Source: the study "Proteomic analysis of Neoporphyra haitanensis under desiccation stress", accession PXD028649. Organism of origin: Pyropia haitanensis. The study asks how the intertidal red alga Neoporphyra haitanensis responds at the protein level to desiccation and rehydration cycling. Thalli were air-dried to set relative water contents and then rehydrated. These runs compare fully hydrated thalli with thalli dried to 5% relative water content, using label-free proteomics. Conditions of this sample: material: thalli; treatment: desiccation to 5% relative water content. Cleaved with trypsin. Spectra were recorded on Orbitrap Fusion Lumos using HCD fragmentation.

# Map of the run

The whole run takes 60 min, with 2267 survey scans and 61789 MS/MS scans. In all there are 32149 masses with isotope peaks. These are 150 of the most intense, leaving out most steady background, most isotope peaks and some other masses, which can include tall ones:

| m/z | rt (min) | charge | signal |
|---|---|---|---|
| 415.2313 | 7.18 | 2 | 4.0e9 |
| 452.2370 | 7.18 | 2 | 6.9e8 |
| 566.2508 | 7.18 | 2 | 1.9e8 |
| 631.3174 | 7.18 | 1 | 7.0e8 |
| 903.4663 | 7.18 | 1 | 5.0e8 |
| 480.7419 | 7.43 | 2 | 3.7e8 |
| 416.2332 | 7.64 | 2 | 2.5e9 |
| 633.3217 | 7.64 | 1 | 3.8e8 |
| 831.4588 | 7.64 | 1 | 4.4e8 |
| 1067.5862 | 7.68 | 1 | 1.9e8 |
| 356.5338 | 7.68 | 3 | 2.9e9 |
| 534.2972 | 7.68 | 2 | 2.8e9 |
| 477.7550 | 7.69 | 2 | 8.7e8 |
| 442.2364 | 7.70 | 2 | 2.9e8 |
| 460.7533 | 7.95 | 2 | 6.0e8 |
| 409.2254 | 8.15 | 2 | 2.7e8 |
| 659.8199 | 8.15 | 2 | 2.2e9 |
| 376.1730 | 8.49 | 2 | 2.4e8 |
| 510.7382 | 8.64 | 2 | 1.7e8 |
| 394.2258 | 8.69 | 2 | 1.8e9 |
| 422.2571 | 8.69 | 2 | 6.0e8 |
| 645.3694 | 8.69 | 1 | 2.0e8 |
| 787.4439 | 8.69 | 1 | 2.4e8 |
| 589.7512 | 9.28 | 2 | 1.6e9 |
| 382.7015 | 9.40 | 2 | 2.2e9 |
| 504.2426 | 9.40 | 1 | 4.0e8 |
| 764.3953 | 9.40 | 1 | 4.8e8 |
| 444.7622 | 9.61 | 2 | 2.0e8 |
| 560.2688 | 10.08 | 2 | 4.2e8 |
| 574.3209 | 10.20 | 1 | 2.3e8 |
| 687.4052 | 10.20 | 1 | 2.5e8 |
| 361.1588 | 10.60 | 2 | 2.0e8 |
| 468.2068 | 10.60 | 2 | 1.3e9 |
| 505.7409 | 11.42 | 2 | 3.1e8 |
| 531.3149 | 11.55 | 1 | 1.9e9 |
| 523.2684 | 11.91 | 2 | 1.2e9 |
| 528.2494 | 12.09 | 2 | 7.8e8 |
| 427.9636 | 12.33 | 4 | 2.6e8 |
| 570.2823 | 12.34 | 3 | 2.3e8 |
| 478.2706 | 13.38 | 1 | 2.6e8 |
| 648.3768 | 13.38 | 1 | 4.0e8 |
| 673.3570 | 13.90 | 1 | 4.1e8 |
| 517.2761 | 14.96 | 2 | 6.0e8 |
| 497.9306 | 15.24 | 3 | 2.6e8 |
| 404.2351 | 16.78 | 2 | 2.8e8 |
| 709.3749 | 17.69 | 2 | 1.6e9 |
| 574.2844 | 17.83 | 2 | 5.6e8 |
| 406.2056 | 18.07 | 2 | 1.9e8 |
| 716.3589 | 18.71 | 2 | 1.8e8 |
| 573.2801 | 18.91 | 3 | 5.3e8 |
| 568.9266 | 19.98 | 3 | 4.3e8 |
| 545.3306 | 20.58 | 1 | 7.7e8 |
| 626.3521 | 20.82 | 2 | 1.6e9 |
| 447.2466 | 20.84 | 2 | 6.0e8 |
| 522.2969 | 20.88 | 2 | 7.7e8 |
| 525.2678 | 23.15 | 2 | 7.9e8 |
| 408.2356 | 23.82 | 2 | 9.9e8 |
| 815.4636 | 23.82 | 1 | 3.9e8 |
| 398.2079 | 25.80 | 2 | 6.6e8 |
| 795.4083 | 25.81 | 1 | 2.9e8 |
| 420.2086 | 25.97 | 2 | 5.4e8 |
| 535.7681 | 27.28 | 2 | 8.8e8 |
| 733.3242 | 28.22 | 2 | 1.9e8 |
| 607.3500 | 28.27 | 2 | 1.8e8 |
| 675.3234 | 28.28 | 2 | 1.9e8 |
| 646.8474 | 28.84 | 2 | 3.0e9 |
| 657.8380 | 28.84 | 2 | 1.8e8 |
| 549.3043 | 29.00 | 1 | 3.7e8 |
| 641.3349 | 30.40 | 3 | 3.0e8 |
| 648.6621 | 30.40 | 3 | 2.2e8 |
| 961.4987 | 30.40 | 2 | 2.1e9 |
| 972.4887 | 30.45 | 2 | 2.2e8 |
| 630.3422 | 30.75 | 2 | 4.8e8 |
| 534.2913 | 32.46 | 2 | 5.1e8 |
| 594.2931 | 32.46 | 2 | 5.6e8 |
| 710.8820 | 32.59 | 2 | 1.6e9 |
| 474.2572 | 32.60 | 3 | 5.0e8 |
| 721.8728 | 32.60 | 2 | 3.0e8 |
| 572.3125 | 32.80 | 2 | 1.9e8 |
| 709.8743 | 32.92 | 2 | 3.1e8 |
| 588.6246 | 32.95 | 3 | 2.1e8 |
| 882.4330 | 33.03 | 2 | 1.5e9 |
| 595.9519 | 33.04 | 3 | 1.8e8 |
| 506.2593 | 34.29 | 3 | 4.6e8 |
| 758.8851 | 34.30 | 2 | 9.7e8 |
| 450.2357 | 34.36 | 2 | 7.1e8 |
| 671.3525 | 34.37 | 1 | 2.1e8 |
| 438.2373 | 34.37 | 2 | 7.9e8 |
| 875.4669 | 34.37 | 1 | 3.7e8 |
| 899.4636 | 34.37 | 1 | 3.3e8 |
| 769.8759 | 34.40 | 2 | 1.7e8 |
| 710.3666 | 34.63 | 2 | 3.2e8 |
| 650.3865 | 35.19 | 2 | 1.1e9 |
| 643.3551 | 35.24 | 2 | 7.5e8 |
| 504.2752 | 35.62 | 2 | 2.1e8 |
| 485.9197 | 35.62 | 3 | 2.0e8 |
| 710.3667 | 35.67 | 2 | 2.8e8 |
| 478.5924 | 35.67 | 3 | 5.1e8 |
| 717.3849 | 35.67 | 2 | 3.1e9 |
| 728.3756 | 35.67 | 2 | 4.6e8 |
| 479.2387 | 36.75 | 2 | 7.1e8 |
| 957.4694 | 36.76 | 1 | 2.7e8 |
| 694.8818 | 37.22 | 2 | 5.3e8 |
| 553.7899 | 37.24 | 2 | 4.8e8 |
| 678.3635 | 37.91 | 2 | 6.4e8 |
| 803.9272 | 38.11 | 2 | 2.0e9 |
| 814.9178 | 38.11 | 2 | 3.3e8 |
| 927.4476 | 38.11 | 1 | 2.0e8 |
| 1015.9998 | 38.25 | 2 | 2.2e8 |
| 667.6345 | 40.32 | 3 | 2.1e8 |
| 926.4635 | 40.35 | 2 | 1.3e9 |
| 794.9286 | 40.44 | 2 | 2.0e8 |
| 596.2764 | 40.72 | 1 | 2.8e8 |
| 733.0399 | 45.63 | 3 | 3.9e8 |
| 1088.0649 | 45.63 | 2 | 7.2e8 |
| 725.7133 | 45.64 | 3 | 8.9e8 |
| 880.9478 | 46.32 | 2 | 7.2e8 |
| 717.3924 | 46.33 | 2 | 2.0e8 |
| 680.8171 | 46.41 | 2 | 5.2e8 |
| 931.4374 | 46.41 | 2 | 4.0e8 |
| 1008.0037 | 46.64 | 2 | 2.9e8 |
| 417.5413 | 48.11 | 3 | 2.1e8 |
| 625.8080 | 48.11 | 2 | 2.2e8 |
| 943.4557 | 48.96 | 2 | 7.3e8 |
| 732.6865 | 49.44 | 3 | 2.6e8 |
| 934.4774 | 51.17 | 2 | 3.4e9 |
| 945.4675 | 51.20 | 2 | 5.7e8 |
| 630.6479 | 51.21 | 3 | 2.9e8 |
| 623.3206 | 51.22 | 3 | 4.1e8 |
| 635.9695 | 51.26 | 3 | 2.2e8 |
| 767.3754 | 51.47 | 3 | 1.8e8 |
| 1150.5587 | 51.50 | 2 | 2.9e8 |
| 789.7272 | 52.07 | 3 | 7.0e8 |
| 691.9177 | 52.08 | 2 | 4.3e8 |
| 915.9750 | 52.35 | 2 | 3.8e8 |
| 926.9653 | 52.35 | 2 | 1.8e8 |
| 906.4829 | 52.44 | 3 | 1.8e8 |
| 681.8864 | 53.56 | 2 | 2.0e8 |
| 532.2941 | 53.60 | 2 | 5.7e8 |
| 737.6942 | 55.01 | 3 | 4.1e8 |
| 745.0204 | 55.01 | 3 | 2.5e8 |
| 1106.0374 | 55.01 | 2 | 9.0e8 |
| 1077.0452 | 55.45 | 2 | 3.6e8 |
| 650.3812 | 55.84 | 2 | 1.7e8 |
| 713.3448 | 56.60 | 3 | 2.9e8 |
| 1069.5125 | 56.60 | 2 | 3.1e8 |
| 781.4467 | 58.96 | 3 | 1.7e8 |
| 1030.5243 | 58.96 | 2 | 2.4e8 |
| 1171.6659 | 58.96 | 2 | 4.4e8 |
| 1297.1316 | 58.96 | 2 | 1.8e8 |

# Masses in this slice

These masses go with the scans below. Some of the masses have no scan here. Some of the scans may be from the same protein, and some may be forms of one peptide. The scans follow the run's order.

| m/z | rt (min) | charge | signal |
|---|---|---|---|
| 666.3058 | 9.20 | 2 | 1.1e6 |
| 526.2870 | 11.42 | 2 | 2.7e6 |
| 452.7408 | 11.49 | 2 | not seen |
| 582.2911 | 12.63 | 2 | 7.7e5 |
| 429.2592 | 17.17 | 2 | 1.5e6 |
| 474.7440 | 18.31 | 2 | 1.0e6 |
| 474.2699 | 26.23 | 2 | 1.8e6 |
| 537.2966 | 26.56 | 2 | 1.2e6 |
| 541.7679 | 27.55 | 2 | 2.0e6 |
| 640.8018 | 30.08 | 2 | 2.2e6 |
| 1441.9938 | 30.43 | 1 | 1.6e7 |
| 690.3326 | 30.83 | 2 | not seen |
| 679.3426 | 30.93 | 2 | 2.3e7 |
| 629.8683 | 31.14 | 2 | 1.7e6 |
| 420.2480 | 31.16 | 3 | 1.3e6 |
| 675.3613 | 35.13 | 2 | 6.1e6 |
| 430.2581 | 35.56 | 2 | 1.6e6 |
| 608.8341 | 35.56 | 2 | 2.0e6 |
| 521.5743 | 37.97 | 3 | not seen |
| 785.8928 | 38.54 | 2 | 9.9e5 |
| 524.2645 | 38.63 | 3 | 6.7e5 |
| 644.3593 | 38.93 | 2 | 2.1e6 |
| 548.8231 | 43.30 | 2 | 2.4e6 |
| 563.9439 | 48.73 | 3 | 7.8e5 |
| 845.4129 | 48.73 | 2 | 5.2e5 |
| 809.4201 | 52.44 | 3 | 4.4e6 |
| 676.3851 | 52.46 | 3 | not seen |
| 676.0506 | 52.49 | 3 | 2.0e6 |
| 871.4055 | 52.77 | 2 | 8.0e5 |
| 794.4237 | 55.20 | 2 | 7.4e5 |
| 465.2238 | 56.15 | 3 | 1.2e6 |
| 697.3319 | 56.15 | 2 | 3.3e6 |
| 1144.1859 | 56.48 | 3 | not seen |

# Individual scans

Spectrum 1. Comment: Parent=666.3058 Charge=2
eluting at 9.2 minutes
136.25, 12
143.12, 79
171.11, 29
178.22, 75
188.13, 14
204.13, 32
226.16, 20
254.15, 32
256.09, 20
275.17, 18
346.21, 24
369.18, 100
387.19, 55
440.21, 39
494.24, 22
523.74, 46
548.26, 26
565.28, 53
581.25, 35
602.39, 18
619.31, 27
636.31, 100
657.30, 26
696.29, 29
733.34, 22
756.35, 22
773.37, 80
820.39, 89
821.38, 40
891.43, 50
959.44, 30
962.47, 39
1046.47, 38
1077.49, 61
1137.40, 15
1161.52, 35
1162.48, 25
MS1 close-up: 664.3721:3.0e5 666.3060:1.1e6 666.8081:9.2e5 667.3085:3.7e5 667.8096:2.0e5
Ranking:
1. GLDSGEHAATMSR (prob. 99%)
Source protein: Uncharacterized protein (I4F81_012758, A0ACC3CK63, Pyropia yezoensis)
Ion assignments: 143.12: a2; 171.11: b2; 387.19: y7^2; 494.24: y4; 523.74: y10^2; 548.26: y5-17; 565.28: y5; 581.25: y11^2; 636.31: y6; 657.30: parent-18^2; 696.29: b7; 756.35: y7-17; 773.37: y7; 959.44: y9; 1046.47: y10; 1161.52: y11

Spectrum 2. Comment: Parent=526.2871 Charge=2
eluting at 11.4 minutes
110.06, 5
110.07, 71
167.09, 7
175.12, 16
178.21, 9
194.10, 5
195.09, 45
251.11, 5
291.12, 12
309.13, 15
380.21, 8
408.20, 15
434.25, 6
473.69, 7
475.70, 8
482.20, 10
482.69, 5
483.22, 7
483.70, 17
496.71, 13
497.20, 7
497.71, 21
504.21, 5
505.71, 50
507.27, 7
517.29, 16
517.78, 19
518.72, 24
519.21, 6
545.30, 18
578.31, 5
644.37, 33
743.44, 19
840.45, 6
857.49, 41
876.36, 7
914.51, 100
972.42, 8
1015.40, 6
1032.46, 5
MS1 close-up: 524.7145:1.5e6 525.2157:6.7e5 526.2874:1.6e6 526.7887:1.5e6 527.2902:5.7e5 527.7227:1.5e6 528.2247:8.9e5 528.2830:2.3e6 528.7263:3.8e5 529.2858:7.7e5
Ranking:
1. HGNVVALGER (prob. 99%)
Source protein: Uncharacterized protein (I4F81_004904, A0ACC3BWR3, Pyropia yezoensis)
Ion assignments: 110.07: immonium H; 167.09: a2; 175.12: y1; 195.09: b2; 291.12: b3-18; 309.13: b3; 380.21: a4; 408.20: b4; 507.27: b5; 517.29: parent-18^2; 517.78: parent-17^2; 545.30: y5; 578.31: b6; 644.37: y6; 743.44: y7; 857.49: y8; 914.51: y9

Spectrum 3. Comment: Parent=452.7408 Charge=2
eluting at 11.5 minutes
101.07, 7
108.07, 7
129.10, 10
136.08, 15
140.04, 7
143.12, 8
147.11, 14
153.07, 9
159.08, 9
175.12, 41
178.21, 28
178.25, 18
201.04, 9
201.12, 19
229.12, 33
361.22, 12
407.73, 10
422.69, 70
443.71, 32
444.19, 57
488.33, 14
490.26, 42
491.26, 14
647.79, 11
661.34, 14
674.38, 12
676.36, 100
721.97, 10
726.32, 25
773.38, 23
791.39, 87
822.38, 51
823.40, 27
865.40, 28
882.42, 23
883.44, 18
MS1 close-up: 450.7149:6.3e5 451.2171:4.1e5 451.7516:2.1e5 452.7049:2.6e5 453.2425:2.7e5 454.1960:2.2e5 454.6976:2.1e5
Ranking:
1. IDSVEVSR (prob. 85%)
Source protein: Uncharacterized protein (I4F81_004534, A0ACC3BWG8, Pyropia yezoensis)
Ion assignments: 175.12: y1; 201.12: a2; 229.12: b2; 361.22: y3; 490.26: y4; 676.36: y6; 773.38: y7-18; 791.39: y7

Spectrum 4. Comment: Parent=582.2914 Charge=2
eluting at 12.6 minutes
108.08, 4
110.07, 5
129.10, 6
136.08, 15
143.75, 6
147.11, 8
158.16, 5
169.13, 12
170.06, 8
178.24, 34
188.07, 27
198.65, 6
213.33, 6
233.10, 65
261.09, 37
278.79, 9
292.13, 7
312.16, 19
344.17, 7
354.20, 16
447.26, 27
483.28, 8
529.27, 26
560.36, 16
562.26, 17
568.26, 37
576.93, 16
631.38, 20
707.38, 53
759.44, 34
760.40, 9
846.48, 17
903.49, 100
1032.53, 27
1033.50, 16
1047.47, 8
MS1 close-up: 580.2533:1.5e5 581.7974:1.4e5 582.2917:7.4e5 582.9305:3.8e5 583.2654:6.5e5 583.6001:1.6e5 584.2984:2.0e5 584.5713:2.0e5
Ranking:
1. MEGSGAAINSVK (prob. 99%)
Source protein: Uncharacterized protein (I4F81_004975, A0ACC3BY42, Pyropia yezoensis)
Ion assignments: 129.10: y1-18; 147.11: y1; 233.10: a2; 261.09: b2; 447.26: y4; 631.38: y6; 759.44: y8; 846.48: y9; 903.49: y10; 1032.53: y11

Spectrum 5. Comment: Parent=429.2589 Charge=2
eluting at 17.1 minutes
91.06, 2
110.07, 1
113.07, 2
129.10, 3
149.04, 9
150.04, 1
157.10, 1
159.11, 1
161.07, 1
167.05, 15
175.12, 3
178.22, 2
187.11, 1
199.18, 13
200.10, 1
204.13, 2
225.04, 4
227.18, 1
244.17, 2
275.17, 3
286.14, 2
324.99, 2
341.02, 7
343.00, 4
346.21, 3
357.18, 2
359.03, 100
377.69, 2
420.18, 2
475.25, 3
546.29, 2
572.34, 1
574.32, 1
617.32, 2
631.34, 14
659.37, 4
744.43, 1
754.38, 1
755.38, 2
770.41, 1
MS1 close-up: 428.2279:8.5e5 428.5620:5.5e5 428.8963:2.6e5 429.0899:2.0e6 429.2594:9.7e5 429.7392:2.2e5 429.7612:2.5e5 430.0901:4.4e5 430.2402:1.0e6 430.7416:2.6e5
Ranking:
1. LIGVEAAGK (prob. 99%)
Source protein: Uncharacterized protein (I4F81_012758, A0ACC3CK63, Pyropia yezoensis)
Ion assignments: 129.10: y1-18; 187.11: y2-17; 199.18: a2; 204.13: y2; 227.18: b2; 275.17: y3; 346.21: y4; 475.25: y5; 574.32: y6; 631.34: y7

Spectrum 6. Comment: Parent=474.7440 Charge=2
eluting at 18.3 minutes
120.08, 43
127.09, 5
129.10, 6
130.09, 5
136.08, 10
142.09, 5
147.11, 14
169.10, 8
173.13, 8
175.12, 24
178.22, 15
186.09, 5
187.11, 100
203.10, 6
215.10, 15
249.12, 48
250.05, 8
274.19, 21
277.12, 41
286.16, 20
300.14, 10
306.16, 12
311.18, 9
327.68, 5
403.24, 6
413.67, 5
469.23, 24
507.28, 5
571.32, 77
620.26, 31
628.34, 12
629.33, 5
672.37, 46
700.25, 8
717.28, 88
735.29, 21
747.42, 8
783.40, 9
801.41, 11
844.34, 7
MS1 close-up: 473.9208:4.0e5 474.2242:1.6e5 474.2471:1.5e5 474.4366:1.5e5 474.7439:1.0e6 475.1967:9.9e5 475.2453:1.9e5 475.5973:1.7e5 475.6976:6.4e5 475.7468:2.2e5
Ranking:
1. FETPAEVR (prob. 99%)
Source protein: Uncharacterized protein (I4F81_010875, A0ACC3CF38, Pyropia yezoensis)
Ion assignments: 120.08: immonium F; 169.10: internal-PA; 175.12: y1; 249.12: a2; 274.19: y2; 277.12: b2; 286.16: y5^2; 327.68: y6-18^2; 403.24: y3; 571.32: y5; 672.37: y6; 783.40: y7-18; 801.41: y7

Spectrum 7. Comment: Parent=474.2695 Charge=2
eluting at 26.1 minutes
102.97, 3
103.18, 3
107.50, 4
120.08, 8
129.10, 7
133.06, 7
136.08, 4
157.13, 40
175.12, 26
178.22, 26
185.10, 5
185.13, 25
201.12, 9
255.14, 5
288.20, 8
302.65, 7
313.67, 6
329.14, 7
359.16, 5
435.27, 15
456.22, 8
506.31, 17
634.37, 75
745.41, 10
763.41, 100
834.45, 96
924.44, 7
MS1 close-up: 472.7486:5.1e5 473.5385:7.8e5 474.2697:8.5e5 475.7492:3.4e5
Ranking:
1. IAEGAAFIR (prob. 99%)
Source protein: Uncharacterized protein (I4F81_008778, A0ACC3C852, Pyropia yezoensis)
Ion assignments: 120.08: immonium F; 157.13: a2; 175.12: y1; 185.13: b2; 288.20: y2; 329.14: internal-AEGA; 435.27: y3; 506.31: y4; 634.37: y6; 745.41: y7-18; 763.41: y7; 834.45: y8

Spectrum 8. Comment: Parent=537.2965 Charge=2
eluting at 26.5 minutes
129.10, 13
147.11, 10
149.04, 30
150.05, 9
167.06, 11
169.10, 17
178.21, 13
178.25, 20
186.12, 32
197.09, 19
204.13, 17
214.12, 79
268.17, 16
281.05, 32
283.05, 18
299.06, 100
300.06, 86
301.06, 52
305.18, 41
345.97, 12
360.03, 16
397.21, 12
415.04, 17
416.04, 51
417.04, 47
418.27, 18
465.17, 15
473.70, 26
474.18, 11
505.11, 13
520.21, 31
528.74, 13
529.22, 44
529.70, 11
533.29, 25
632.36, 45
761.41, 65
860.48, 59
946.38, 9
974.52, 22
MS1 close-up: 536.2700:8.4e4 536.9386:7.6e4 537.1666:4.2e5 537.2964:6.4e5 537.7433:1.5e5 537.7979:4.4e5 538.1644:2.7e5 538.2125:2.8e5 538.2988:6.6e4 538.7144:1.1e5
Ranking:
1. VNVEVDITGK (prob. 99%)
Source protein: Uncharacterized protein (I4F81_001481, A0ACC3BMB0, Pyropia yezoensis)
Ion assignments: 129.10: y1-18; 147.11: y1; 186.12: a2; 197.09: b2-17; 204.13: y2; 214.12: b2; 305.18: y3; 418.27: y4; 533.29: y5; 632.36: y6; 761.41: y7; 860.48: y8; 974.52: y9

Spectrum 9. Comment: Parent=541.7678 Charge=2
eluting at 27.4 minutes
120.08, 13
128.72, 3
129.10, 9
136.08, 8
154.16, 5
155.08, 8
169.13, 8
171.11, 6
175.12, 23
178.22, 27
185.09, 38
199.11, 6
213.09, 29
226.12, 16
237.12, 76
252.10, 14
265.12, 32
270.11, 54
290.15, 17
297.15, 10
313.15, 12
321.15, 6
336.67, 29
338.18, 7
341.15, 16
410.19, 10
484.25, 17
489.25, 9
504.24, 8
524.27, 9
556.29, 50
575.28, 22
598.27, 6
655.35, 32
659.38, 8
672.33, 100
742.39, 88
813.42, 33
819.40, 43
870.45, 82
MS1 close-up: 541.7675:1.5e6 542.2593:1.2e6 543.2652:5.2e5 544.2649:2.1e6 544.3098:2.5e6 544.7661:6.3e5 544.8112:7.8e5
Ranking:
1. DPGASVAFYR (prob. 99%)
Source protein: Uncharacterized protein (I4F81_003260, A0ACC3BS12, Pyropia yezoensis)
Ion assignments: 120.08: immonium F; 136.08: immonium Y; 155.08: internal-PG; 171.11: internal-VA; 175.12: y1; 185.09: a2; 213.09: b2; 226.12: internal-PGA; 252.10: b3-18; 270.11: b3; 313.15: a4; 321.15: y2-17; 338.18: y2; 341.15: b4; 484.25: y9^2; 556.29: y4; 655.35: y5; 742.39: y6; 813.42: y7; 870.45: y8

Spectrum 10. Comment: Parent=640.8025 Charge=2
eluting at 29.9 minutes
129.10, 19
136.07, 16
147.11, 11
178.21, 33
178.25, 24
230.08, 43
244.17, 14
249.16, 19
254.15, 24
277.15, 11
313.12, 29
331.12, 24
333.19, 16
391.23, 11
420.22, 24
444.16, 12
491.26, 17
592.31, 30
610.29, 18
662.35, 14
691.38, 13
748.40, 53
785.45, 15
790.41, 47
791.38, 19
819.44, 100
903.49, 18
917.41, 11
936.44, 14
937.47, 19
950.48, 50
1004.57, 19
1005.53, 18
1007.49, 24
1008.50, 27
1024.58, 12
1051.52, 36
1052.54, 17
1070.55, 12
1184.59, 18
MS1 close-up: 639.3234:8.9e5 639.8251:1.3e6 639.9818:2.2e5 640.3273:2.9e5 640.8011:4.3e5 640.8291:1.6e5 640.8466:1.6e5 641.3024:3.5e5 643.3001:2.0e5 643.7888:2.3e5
Ranking:
1. NDTMAGVTASWK (prob. 99%)
Source protein: Uncharacterized protein (I4F81_009576, A0ACC3CBB7, Pyropia yezoensis)
Ion assignments: 129.10: y1-18; 147.11: y1; 230.08: b2; 313.12: b3-18; 331.12: b3; 333.19: y2; 420.22: y3; 444.16: b4-18; 491.26: y4; 592.31: y5; 691.38: y6; 748.40: y7; 819.44: y8; 950.48: y9; 1051.52: y10

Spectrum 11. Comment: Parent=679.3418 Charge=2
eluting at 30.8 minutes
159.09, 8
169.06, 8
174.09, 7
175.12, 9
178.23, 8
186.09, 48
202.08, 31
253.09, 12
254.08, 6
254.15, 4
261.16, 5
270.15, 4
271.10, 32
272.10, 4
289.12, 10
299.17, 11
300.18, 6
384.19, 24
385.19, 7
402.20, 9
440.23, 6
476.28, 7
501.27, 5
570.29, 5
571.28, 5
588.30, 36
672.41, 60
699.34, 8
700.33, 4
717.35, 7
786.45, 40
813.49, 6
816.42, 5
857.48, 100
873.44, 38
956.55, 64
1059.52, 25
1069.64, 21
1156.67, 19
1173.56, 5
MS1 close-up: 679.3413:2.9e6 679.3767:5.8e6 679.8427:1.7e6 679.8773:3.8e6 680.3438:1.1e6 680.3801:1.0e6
Ranking:
1. ANIWGVEPTENK (prob. 99%)
Source protein: Uncharacterized protein (I4F81_009064, A0ACC3C9J8, Pyropia yezoensis)
Ion assignments: 159.09: immonium W; 169.06: b2-17; 186.09: b2; 261.16: y2; 299.17: b3; 570.29: y5-18; 571.28: y5-17; 588.30: y5; 699.34: y6-18; 700.33: y6-17; 717.35: y6; 816.42: y7; 873.44: y8; 1059.52: y9
Likely also present: NSSLVANPVSTIR, charge 2, m/z 679.38; its peaks: 202.08: b2; 289.12: b3; 402.20: b4; 476.28: y4; 501.27: b5; 672.41: y6; 786.45: y7; 857.48: y8; 956.55: y9; 1069.64: y10

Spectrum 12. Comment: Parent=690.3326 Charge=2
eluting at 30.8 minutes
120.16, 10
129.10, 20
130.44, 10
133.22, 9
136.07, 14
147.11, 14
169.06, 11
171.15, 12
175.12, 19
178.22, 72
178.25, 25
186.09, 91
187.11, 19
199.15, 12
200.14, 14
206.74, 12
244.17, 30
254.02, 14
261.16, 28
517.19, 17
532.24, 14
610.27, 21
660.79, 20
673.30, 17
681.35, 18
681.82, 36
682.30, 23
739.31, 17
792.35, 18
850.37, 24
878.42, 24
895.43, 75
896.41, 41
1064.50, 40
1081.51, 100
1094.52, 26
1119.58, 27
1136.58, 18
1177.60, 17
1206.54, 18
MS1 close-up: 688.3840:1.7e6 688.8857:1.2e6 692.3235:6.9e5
Against scan 11, the neutral mass is about 21.98 Da heavier. Recurring here: scan 11's b2 and y2. Shifted by that mass: that scan's y5 to 610.27, y8 to 895.43, y9 to 1081.51.
Ranking:
1. ANIWGVEPTENK plus a sodium ion in place of a proton (+21.982 Da), site not determined (prob. 90%)
Source protein: Uncharacterized protein (I4F81_009064, A0ACC3C9J8, Pyropia yezoensis)
Ion assignments: 129.10: y1-18; 147.11: y1; 169.06: b2-17; 186.09: b2; 261.16: y2; 532.24: y9-18^2; 610.27: y5; 681.82: parent-17^2; 739.31: y6; 895.43: y8; 1081.51: y9

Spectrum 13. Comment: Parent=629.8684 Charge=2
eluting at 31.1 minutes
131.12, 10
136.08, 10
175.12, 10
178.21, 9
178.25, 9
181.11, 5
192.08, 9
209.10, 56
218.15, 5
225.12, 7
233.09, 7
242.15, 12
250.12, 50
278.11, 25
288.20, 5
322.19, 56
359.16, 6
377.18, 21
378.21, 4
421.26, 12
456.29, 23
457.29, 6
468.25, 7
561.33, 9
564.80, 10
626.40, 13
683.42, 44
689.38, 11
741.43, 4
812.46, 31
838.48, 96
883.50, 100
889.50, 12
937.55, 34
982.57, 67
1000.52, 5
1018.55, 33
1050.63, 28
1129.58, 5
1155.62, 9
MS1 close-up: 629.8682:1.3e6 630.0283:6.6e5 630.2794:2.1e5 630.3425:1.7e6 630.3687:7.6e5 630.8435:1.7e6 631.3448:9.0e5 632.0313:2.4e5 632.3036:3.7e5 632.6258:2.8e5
Ranking:
1. AHIVPGLDAPLR (prob. 99%)
Source protein: Uncharacterized protein (I4F81_010875, A0ACC3CF38, Pyropia yezoensis)
Ion assignments: 175.12: y1; 181.11: a2; 209.10: b2; 288.20: y2; 322.19: b3; 421.26: b4; 456.29: y4; 741.43: y7; 838.48: y8; 937.55: y9; 1050.63: y10
Likely also present: NYVAEGPQILR, charge 2, m/z 630.34; its peaks: 278.11: b2; 377.18: b3; 626.40: y5; 683.42: y6; 812.46: y7; 883.50: y8; 982.57: y9

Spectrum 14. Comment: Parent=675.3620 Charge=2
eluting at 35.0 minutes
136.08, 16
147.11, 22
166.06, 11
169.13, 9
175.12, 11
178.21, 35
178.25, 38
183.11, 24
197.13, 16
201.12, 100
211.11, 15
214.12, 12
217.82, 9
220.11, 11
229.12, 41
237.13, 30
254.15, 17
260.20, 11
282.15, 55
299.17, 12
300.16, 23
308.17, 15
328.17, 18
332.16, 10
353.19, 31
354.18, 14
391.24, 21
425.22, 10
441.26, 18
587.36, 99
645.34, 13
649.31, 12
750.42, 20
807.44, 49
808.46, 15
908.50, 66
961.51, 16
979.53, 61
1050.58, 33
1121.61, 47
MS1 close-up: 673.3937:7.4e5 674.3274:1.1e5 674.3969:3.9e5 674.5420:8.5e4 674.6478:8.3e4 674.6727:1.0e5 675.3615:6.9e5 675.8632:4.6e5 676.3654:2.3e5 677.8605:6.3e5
Ranking:
1. EVAAATGYPVMLK (prob. 99%)
Source protein: Uncharacterized protein (I4F81_004904, A0ACC3BWR3, Pyropia yezoensis)
Ion assignments: 136.08: immonium Y; 147.11: y1; 169.13: internal-PV-28; 197.13: internal-PV; 201.12: a2; 211.11: b2-18; 229.12: b2; 260.20: y2; 282.15: b3-18; 300.16: b3; 328.17: internal-PVM; 391.24: y3; 441.26: internal-PVML; 587.36: y5; 750.42: y6; 807.44: y7; 908.50: y8; 961.51: y9-18; 979.53: y9; 1050.58: y10; 1121.61: y11

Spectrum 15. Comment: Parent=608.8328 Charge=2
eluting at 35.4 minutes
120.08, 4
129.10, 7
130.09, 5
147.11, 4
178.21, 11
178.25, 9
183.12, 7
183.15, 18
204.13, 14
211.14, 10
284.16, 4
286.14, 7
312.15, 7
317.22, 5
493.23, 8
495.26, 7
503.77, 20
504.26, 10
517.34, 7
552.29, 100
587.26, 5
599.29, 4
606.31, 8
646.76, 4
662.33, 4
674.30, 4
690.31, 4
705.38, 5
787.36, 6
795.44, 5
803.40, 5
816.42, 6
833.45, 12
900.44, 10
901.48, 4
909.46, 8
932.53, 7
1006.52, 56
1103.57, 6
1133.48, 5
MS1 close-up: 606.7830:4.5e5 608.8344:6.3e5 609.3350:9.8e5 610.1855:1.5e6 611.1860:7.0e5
Ranking:
1. IPPNYDSLLGK (prob. 99%)
Source protein: Uncharacterized protein (I4F81_004904, A0ACC3BWR3, Pyropia yezoensis)
Ion assignments: 129.10: y1-18; 130.09: y1-17; 147.11: y1; 183.15: a2; 204.13: y2; 211.14: b2; 317.22: y3; 495.26: y9-17^2; 503.77: y9^2; 517.34: y5; 552.29: y10^2; 690.31: internal-PNYDSL; 787.36: b7; 795.44: y7; 900.44: b8; 909.46: y8; 1006.52: y9; 1103.57: y10

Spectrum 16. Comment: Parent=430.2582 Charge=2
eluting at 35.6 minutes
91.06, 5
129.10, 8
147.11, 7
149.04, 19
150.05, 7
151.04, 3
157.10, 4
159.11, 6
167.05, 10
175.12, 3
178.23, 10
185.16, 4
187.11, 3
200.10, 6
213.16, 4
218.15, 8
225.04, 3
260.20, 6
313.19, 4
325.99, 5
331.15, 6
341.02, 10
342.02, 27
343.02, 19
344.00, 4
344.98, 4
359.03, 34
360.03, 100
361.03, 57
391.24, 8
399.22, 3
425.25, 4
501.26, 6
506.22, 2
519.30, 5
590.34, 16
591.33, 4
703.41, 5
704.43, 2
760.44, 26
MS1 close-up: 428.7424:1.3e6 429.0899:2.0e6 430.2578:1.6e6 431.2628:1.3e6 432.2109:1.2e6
Ranking:
1. VGLAQMLK (prob. 99%)
Source protein: Uncharacterized protein (I4F81_008778, A0ACC3C852, Pyropia yezoensis)
Ion assignments: 129.10: a2; 147.11: y1; 157.10: b2; 260.20: y2; 391.24: y3; 519.30: y4; 590.34: y5; 703.41: y6; 760.44: y7

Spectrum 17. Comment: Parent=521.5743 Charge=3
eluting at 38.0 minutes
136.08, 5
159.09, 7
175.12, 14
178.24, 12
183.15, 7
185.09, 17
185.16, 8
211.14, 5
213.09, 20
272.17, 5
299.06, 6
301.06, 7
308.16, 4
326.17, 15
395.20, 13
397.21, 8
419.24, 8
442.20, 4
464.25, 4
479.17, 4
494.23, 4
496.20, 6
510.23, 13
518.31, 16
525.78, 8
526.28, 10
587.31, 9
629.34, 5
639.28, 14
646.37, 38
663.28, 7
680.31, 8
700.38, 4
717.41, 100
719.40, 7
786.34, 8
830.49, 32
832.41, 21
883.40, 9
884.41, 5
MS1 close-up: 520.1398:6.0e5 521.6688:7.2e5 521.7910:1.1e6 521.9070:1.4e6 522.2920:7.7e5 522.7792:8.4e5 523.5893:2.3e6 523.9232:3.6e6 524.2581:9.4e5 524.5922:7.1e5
Ranking:
1. WDGHLAPFEN[Deamidated]GYR (prob. 99%)
Source protein: Uncharacterized protein (I4F81_004904, A0ACC3BWR3, Pyropia yezoensis)
Ion assignments: 136.08: immonium Y; 159.09: immonium W; 175.12: y1; 395.20: y3; 419.24: internal-HLAP; 442.20: y7^2; 496.20: b4; 510.23: y4; 639.28: y5; 680.31: b6; 786.34: y6; 883.40: y7

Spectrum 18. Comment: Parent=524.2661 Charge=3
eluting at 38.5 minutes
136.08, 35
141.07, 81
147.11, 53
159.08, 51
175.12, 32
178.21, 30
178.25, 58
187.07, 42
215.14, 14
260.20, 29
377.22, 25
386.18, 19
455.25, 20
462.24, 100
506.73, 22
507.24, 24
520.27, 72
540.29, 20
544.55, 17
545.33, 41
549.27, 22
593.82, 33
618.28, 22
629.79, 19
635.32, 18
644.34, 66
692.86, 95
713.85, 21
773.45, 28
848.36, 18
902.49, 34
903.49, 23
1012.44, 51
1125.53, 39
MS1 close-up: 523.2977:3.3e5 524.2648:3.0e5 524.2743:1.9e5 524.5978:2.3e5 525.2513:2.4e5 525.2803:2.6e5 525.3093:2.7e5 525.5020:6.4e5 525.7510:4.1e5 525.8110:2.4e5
Ranking:
1. ADPTFHEEVN[Deamidated]GLLK (prob. 95%)
Source protein: Uncharacterized protein (I4F81_012758, A0ACC3CK63, Pyropia yezoensis)
Ion assignments: 147.11: y1; 159.08: a2; 187.07: b2; 260.20: y2; 386.18: internal-TFH; 462.24: y12^3; 520.27: y9^2; 545.33: y5; 593.82: y10^2; 635.32: y11-18^2; 644.34: y11^2; 692.86: y12^2; 773.45: y7; 902.49: y8

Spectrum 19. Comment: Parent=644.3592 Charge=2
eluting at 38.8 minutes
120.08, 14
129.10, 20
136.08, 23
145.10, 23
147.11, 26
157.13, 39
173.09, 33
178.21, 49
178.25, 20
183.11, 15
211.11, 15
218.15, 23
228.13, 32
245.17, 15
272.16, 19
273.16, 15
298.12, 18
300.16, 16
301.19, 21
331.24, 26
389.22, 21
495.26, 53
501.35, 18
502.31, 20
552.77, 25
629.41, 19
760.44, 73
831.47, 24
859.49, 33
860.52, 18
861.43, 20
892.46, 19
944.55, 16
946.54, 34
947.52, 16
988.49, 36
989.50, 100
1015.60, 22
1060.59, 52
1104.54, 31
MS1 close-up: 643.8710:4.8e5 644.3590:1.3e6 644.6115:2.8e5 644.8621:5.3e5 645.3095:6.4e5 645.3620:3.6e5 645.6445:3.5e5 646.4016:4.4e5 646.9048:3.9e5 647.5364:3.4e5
Ranking:
1. INNSVMQAVLAK (prob. 99%)
Source protein: Uncharacterized protein (I4F81_012758, A0ACC3CK63, Pyropia yezoensis)
Ion assignments: 129.10: y1-18; 147.11: y1; 211.11: b2-17; 218.15: y2; 228.13: b2; 331.24: y3; 501.35: y5; 629.41: y6; 760.44: y7; 859.49: y8; 946.54: y9; 1060.59: y10

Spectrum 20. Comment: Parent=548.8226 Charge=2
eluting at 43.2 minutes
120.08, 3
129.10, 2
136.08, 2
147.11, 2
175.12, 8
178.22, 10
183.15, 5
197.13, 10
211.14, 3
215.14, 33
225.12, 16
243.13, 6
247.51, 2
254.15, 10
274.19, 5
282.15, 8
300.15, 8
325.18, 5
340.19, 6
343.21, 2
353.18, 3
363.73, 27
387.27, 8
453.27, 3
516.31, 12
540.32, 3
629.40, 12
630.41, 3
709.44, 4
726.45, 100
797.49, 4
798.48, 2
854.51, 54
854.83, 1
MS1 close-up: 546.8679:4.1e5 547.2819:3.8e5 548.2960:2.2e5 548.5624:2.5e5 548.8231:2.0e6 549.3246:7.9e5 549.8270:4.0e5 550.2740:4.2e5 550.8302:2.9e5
Ranking:
1. ELGAPLELVR (prob. 99%)
Source protein: Uncharacterized protein (I4F81_008778, A0ACC3C852, Pyropia yezoensis)
Ion assignments: 175.12: y1; 183.15: internal-PL-28; 211.14: internal-PL; 215.14: a2; 225.12: b2-18; 243.13: b2; 274.19: y2; 282.15: b3-18; 300.15: b3; 340.19: internal-PLE; 353.18: b4-18; 363.73: y6^2; 387.27: y3; 453.27: internal-PLEL; 516.31: y4; 629.40: y5; 726.45: y6; 797.49: y7; 854.51: y8

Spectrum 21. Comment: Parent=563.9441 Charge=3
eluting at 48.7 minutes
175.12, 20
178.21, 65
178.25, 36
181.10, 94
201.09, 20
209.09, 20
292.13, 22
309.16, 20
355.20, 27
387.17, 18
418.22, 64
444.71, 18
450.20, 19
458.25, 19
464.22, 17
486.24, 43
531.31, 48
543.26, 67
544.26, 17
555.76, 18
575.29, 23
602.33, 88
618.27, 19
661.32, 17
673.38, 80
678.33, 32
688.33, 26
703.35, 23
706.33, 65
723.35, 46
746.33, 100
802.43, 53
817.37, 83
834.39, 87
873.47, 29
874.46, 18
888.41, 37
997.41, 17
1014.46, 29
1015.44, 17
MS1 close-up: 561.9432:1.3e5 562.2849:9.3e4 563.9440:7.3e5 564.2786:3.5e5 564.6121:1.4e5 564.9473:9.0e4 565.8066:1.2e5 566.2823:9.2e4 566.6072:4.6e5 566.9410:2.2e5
Ranking:
1. HFFADAGAAEAALGWR (prob. 99%)
Source protein: Uncharacterized protein (I4F81_000831, A0ACC3BJT6, Pyropia yezoensis)
Ion assignments: 175.12: y1; 201.09: internal-AE; 418.22: y3; 444.71: b9^2; 531.31: y4; 602.33: y5; 618.27: b5; 673.38: y6; 703.35: y14^2; 746.33: b7; 802.43: y7; 817.37: b8; 873.47: y8; 888.41: b9

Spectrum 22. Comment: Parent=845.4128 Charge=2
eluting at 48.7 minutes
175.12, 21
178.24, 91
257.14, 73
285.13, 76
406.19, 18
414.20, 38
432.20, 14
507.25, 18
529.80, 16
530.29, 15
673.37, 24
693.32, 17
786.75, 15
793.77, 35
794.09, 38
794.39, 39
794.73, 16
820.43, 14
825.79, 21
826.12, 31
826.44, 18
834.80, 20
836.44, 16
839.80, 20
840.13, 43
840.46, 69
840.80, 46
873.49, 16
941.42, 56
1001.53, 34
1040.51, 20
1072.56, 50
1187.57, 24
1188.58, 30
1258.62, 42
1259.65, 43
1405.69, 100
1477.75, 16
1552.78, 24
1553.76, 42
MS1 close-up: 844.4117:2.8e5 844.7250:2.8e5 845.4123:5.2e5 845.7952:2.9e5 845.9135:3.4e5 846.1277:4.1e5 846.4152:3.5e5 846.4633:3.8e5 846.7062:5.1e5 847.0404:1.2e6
Ranking:
1. HFFADAGAAEAALGWR (prob. 99%)
Source protein: Uncharacterized protein (I4F81_000831, A0ACC3BJT6, Pyropia yezoensis)
Ion assignments: 175.12: y1; 257.14: a2; 285.13: b2; 414.20: b3-18; 432.20: b3; 673.37: y6; 1001.53: y10; 1072.56: y11; 1187.57: y12; 1188.58: y12 iso1; 1258.62: y13; 1405.69: y14; 1552.78: y15

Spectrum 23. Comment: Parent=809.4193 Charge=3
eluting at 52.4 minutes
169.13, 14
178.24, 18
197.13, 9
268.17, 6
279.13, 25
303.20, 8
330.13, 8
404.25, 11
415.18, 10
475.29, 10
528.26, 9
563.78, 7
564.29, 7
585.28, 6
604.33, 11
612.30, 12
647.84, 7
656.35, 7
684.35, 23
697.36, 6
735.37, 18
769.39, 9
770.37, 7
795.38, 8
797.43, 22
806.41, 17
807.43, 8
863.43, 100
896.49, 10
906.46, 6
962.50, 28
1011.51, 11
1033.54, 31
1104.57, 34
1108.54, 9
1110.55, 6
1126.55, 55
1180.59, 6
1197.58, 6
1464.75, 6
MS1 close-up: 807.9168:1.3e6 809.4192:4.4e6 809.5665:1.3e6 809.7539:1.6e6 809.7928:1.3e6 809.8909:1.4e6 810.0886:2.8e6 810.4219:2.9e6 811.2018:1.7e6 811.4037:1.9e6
Ranking:
1. GYGHLGVIVDDPVAAVGAM[Oxidation]E[Methyl]AAGVK (prob. 85%)
Source protein: Uncharacterized protein (I4F81_003260, A0ACC3BS12, Pyropia yezoensis)
Ion assignments: 169.13: internal-PV-28; 197.13: internal-PV; 268.17: internal-PVA; 303.20: y3; 330.13: internal-VDD; 415.18: b4; 528.26: b5; 563.78: b11^2; 585.28: b6; 612.30: b12^2; 656.35: a7; 684.35: b7; 697.36: b14^2; 735.37: y7; 797.43: b8; 806.41: y8; 863.43: y9; 962.50: y10; 1033.54: y11; 1104.57: y12; 1108.54: b11-18; 1126.55: b11; 1464.75: b15

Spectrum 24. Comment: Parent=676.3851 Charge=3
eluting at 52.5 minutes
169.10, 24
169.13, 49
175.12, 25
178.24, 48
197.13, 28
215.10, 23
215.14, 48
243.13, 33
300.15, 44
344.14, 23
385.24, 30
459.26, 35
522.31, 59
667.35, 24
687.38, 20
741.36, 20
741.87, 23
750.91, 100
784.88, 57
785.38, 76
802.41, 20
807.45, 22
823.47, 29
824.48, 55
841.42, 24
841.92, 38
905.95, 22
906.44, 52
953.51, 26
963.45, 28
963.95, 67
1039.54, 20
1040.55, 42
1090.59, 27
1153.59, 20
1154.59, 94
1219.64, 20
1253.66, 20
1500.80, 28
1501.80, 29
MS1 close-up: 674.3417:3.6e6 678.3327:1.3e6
Ranking:
1. LEGIIPALETAHALAHLEK isolated at M+1 (prob. 85%)
Source protein: Uncharacterized protein (I4F81_012758, A0ACC3CK63, Pyropia yezoensis)
Ion assignments: 215.14: a2; 243.13: b2; 300.15: b3; 750.91: y14^2; 807.45: y15^2; 1090.59: y10; 1219.64: y11; 1500.80: y14; 1501.80: y14 iso1

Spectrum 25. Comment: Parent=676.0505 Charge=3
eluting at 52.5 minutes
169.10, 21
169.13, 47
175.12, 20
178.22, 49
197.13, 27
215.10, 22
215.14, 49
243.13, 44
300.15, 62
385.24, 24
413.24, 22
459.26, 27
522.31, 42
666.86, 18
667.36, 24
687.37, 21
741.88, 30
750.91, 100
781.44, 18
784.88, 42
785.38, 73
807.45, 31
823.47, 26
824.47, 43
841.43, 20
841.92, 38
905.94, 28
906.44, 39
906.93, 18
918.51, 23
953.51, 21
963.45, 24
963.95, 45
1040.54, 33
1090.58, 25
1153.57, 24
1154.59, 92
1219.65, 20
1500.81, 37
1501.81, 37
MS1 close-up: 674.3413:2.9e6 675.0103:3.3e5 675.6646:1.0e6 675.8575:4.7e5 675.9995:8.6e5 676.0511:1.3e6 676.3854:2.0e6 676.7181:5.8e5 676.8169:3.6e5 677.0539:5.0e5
Ranking:
1. LEGIIPALETAHALAHLEK (prob. 90%)
Source protein: Uncharacterized protein (I4F81_012758, A0ACC3CK63, Pyropia yezoensis)
Ion assignments: 215.14: a2; 243.13: b2; 300.15: b3; 385.24: a4; 413.24: b4; 666.86: y12^2; 750.91: y14^2; 807.45: y15^2; 918.51: y8; 1090.58: y10; 1219.65: y11; 1500.81: y14; 1501.81: y14 iso1

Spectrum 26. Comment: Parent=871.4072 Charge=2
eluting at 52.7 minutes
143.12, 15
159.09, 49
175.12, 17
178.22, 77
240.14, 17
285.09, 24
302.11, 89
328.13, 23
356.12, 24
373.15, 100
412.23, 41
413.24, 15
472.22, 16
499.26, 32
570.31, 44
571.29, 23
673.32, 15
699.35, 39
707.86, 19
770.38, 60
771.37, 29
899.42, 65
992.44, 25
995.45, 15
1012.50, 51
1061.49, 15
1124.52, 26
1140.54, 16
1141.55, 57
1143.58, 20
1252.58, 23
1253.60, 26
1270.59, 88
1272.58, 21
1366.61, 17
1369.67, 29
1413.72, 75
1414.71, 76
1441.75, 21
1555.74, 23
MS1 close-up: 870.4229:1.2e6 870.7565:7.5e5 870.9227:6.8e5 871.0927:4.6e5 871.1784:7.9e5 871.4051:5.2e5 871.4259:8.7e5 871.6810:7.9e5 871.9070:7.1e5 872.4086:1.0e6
Ranking:
1. WDAVEELEAEASHQK (prob. 99%)
Source protein: Uncharacterized protein (I4F81_011732, A0ACC3CHG3, Pyropia yezoensis)
Ion assignments: 159.09: immonium W; 302.11: b2; 373.15: b3; 412.23: y3; 472.22: b4; 499.26: y4; 570.31: y5; 699.35: y6; 770.38: y7; 899.42: y8; 1012.50: y9; 1124.52: y10-17; 1141.55: y10; 1252.58: y11-18; 1270.59: y11; 1369.67: y12; 1555.74: y14

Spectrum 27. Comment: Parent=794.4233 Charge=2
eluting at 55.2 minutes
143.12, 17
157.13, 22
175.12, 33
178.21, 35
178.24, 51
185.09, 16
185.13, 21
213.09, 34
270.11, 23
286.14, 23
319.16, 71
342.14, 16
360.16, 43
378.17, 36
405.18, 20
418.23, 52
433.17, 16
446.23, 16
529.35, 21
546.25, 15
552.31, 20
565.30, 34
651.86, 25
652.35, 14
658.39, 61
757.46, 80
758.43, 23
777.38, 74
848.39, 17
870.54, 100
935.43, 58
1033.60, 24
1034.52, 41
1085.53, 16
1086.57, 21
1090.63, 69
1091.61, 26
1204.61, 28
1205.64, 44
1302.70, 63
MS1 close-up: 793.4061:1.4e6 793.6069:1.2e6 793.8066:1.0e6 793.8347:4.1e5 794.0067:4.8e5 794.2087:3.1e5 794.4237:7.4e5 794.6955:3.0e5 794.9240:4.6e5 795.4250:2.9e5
Ranking:
1. VADPDGYLVELIQR (prob. 99%)
Source protein: Uncharacterized protein (I4F81_003260, A0ACC3BS12, Pyropia yezoensis)
Ion assignments: 143.12: a2; 175.12: y1; 270.11: internal-PDG; 286.14: b3; 433.17: internal-PDGY; 529.35: y4; 546.25: internal-PDGYL; 651.86: y11^2; 658.39: y5; 757.46: y6; 870.54: y7; 1033.60: y8; 1090.63: y9; 1205.64: y10; 1302.70: y11

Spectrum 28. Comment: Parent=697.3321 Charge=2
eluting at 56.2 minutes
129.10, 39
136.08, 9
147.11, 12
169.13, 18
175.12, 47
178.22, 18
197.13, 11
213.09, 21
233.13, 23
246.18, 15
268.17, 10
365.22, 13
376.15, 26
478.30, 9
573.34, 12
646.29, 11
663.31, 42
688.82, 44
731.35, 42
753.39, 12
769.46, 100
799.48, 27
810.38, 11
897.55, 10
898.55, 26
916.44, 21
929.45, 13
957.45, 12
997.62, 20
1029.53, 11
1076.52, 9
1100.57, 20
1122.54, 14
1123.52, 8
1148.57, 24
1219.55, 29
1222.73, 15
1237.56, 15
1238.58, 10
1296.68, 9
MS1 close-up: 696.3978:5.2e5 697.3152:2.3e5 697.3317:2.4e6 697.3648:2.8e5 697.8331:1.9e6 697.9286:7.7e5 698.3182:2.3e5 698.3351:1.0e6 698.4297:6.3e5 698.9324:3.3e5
Ranking:
1. RDYLDFFFDR (prob. 99%)
Source protein: Uncharacterized protein (I4F81_000831, A0ACC3BJT6, Pyropia yezoensis)
Ion assignments: 136.08: immonium Y; 175.12: y1; 646.29: b5-17; 663.31: b5; 688.82: parent-17^2; 731.35: y5; 810.38: b6; 929.45: a7; 957.45: b7; 1122.54: y8; 1219.55: b9; 1237.56: y9

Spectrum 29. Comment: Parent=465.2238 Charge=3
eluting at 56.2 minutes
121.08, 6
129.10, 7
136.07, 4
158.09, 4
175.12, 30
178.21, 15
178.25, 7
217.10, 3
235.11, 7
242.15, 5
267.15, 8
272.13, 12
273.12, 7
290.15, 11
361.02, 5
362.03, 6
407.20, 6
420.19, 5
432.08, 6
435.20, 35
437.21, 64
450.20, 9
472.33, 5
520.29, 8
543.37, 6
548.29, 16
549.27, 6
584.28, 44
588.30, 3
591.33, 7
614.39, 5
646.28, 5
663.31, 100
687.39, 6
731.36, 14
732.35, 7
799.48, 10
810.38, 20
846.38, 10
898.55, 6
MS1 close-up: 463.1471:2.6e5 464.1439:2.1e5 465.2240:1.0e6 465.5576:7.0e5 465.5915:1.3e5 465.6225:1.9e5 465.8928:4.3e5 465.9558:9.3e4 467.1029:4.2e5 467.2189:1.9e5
Same neutral mass as scan 28, in a different charge state and at about the same time. Recurring here: that scan's b5, b6, y1 and y5.
Ranking:
1. RDYLDFFFDR (prob. 99%)
Source protein: Uncharacterized protein (I4F81_000831, A0ACC3BJT6, Pyropia yezoensis)
Ion assignments: 136.07: immonium Y; 158.09: y1-17; 175.12: y1; 272.13: b2; 273.12: y2-17; 290.15: y2; 407.20: a3; 420.19: y3-17; 435.20: b3; 437.21: y3; 548.29: b4; 584.28: y4; 646.28: b5-17; 663.31: b5; 731.36: y5; 810.38: b6; 846.38: y6

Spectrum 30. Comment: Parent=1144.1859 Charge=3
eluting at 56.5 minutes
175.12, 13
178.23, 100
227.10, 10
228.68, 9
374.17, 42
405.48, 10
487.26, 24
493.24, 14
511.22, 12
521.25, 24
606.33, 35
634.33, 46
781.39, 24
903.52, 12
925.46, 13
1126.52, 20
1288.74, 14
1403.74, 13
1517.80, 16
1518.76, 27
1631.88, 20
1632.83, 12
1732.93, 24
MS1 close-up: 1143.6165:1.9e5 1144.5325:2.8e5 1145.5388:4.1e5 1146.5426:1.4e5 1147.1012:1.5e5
Ranking: unidentified

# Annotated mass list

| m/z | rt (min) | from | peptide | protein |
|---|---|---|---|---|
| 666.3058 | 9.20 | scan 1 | GLDSGEHAATMSR | Uncharacterized protein (A0ACC3CK63) |
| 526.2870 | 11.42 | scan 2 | HGNVVALGER | Uncharacterized protein (A0ACC3BWR3) |
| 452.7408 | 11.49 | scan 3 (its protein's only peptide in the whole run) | IDSVEVSR | Uncharacterized protein (A0ACC3BWG8) (rests on one peptide) |
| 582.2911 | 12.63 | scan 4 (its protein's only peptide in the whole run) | MEGSGAAINSVK | Uncharacterized protein (A0ACC3BY42) (rests on one peptide) |
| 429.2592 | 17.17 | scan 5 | LIGVEAAGK | Uncharacterized protein (A0ACC3CK63) |
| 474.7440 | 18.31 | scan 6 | FETPAEVR | Uncharacterized protein (A0ACC3CF38) |
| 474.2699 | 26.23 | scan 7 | IAEGAAFIR | Uncharacterized protein (A0ACC3C852) |
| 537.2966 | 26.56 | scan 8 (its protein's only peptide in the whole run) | VNVEVDITGK | Uncharacterized protein (A0ACC3BMB0) (rests on one peptide) |
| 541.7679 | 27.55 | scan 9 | DPGASVAFYR | Uncharacterized protein (A0ACC3BS12) |
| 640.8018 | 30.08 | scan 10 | NDTMAGVTASWK | Uncharacterized protein (A0ACC3CBB7) |
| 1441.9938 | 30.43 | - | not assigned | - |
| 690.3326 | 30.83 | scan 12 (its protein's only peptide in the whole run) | ANIWGVEPTENK, carrying a sodium ion in place of a proton (+21.982 Da) at an undetermined site | Uncharacterized protein (A0ACC3C9J8) (rests on one peptide) |
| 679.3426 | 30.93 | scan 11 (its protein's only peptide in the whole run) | ANIWGVEPTENK | Uncharacterized protein (A0ACC3C9J8) (rests on one peptide) |
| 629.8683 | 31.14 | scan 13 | AHIVPGLDAPLR | Uncharacterized protein (A0ACC3CF38) |
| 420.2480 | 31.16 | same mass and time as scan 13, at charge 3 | AHIVPGLDAPLR | Uncharacterized protein (A0ACC3CF38) |
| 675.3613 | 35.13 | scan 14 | EVAAATGYPVMLK | Uncharacterized protein (A0ACC3BWR3) |
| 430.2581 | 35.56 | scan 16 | VGLAQMLK | Uncharacterized protein (A0ACC3C852) |
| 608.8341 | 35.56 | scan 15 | IPPNYDSLLGK | Uncharacterized protein (A0ACC3BWR3) |
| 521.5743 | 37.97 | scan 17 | WDGHLAPFEN[Deamidated]GYR | Uncharacterized protein (A0ACC3BWR3) |
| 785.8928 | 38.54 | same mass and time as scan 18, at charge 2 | ADPTFHEEVN[Deamidated]GLLK | Uncharacterized protein (A0ACC3CK63) |
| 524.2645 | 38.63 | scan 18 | ADPTFHEEVN[Deamidated]GLLK | Uncharacterized protein (A0ACC3CK63) |
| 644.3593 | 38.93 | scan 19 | INNSVMQAVLAK | Uncharacterized protein (A0ACC3CK63) |
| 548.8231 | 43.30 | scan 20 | ELGAPLELVR | Uncharacterized protein (A0ACC3C852) |
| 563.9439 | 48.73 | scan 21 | HFFADAGAAEAALGWR | Uncharacterized protein (A0ACC3BJT6) |
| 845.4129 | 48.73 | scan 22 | HFFADAGAAEAALGWR | Uncharacterized protein (A0ACC3BJT6) |
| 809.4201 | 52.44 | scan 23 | GYGHLGVIVDDPVAAVGAM[Oxidation]E[Methyl]AAGVK | Uncharacterized protein (A0ACC3BS12) |
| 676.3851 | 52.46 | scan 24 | LEGIIPALETAHALAHLEK isolated at M+1 | Uncharacterized protein (A0ACC3CK63) |
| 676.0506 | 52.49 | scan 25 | LEGIIPALETAHALAHLEK | Uncharacterized protein (A0ACC3CK63) |
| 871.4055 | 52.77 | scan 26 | WDAVEELEAEASHQK | Uncharacterized protein (A0ACC3CHG3) |
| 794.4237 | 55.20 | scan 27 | VADPDGYLVELIQR | Uncharacterized protein (A0ACC3BS12) |
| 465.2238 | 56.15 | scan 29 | RDYLDFFFDR | Uncharacterized protein (A0ACC3BJT6) |
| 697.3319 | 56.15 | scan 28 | RDYLDFFFDR | Uncharacterized protein (A0ACC3BJT6) |
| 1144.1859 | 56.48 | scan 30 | not assigned | - |

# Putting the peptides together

- Scans 1, 5, 18, 19, 24 and 25: 5 peptides of Uncharacterized protein (I4F81_012758, A0ACC3CK63, Pyropia yezoensis). These scans cover residues 206-219, 263-274, 427-448 and 517-535 of its 791 residues.
- Scans 2, 14, 15 and 17: 4 peptides of Uncharacterized protein (I4F81_004904, A0ACC3BWR3, Pyropia yezoensis). These scans cover residues 257-269, 329-338 and 480-503 of its 577 residues.
- Scans 6 and 13: 2 peptides of Uncharacterized protein (I4F81_010875, A0ACC3CF38, Pyropia yezoensis). These scans cover residues 306-317 and 363-370 of its 459 residues.
- Scans 7, 16 and 20: 3 peptides of Uncharacterized protein (I4F81_008778, A0ACC3C852, Pyropia yezoensis). These scans cover residues 44-51, 172-180 and 221-230 of its 329 residues.
- Scans 9, 23 and 27: 3 peptides of Uncharacterized protein (I4F81_003260, A0ACC3BS12, Pyropia yezoensis). These scans cover residues 177-201, 262-271 and 390-403 of its 415 residues.
- Scans 21, 22, 28 and 29: 2 peptides of Uncharacterized protein (I4F81_000831, A0ACC3BJT6, Pyropia yezoensis). These scans cover residues 243-252 and 351-366 of its 412 residues.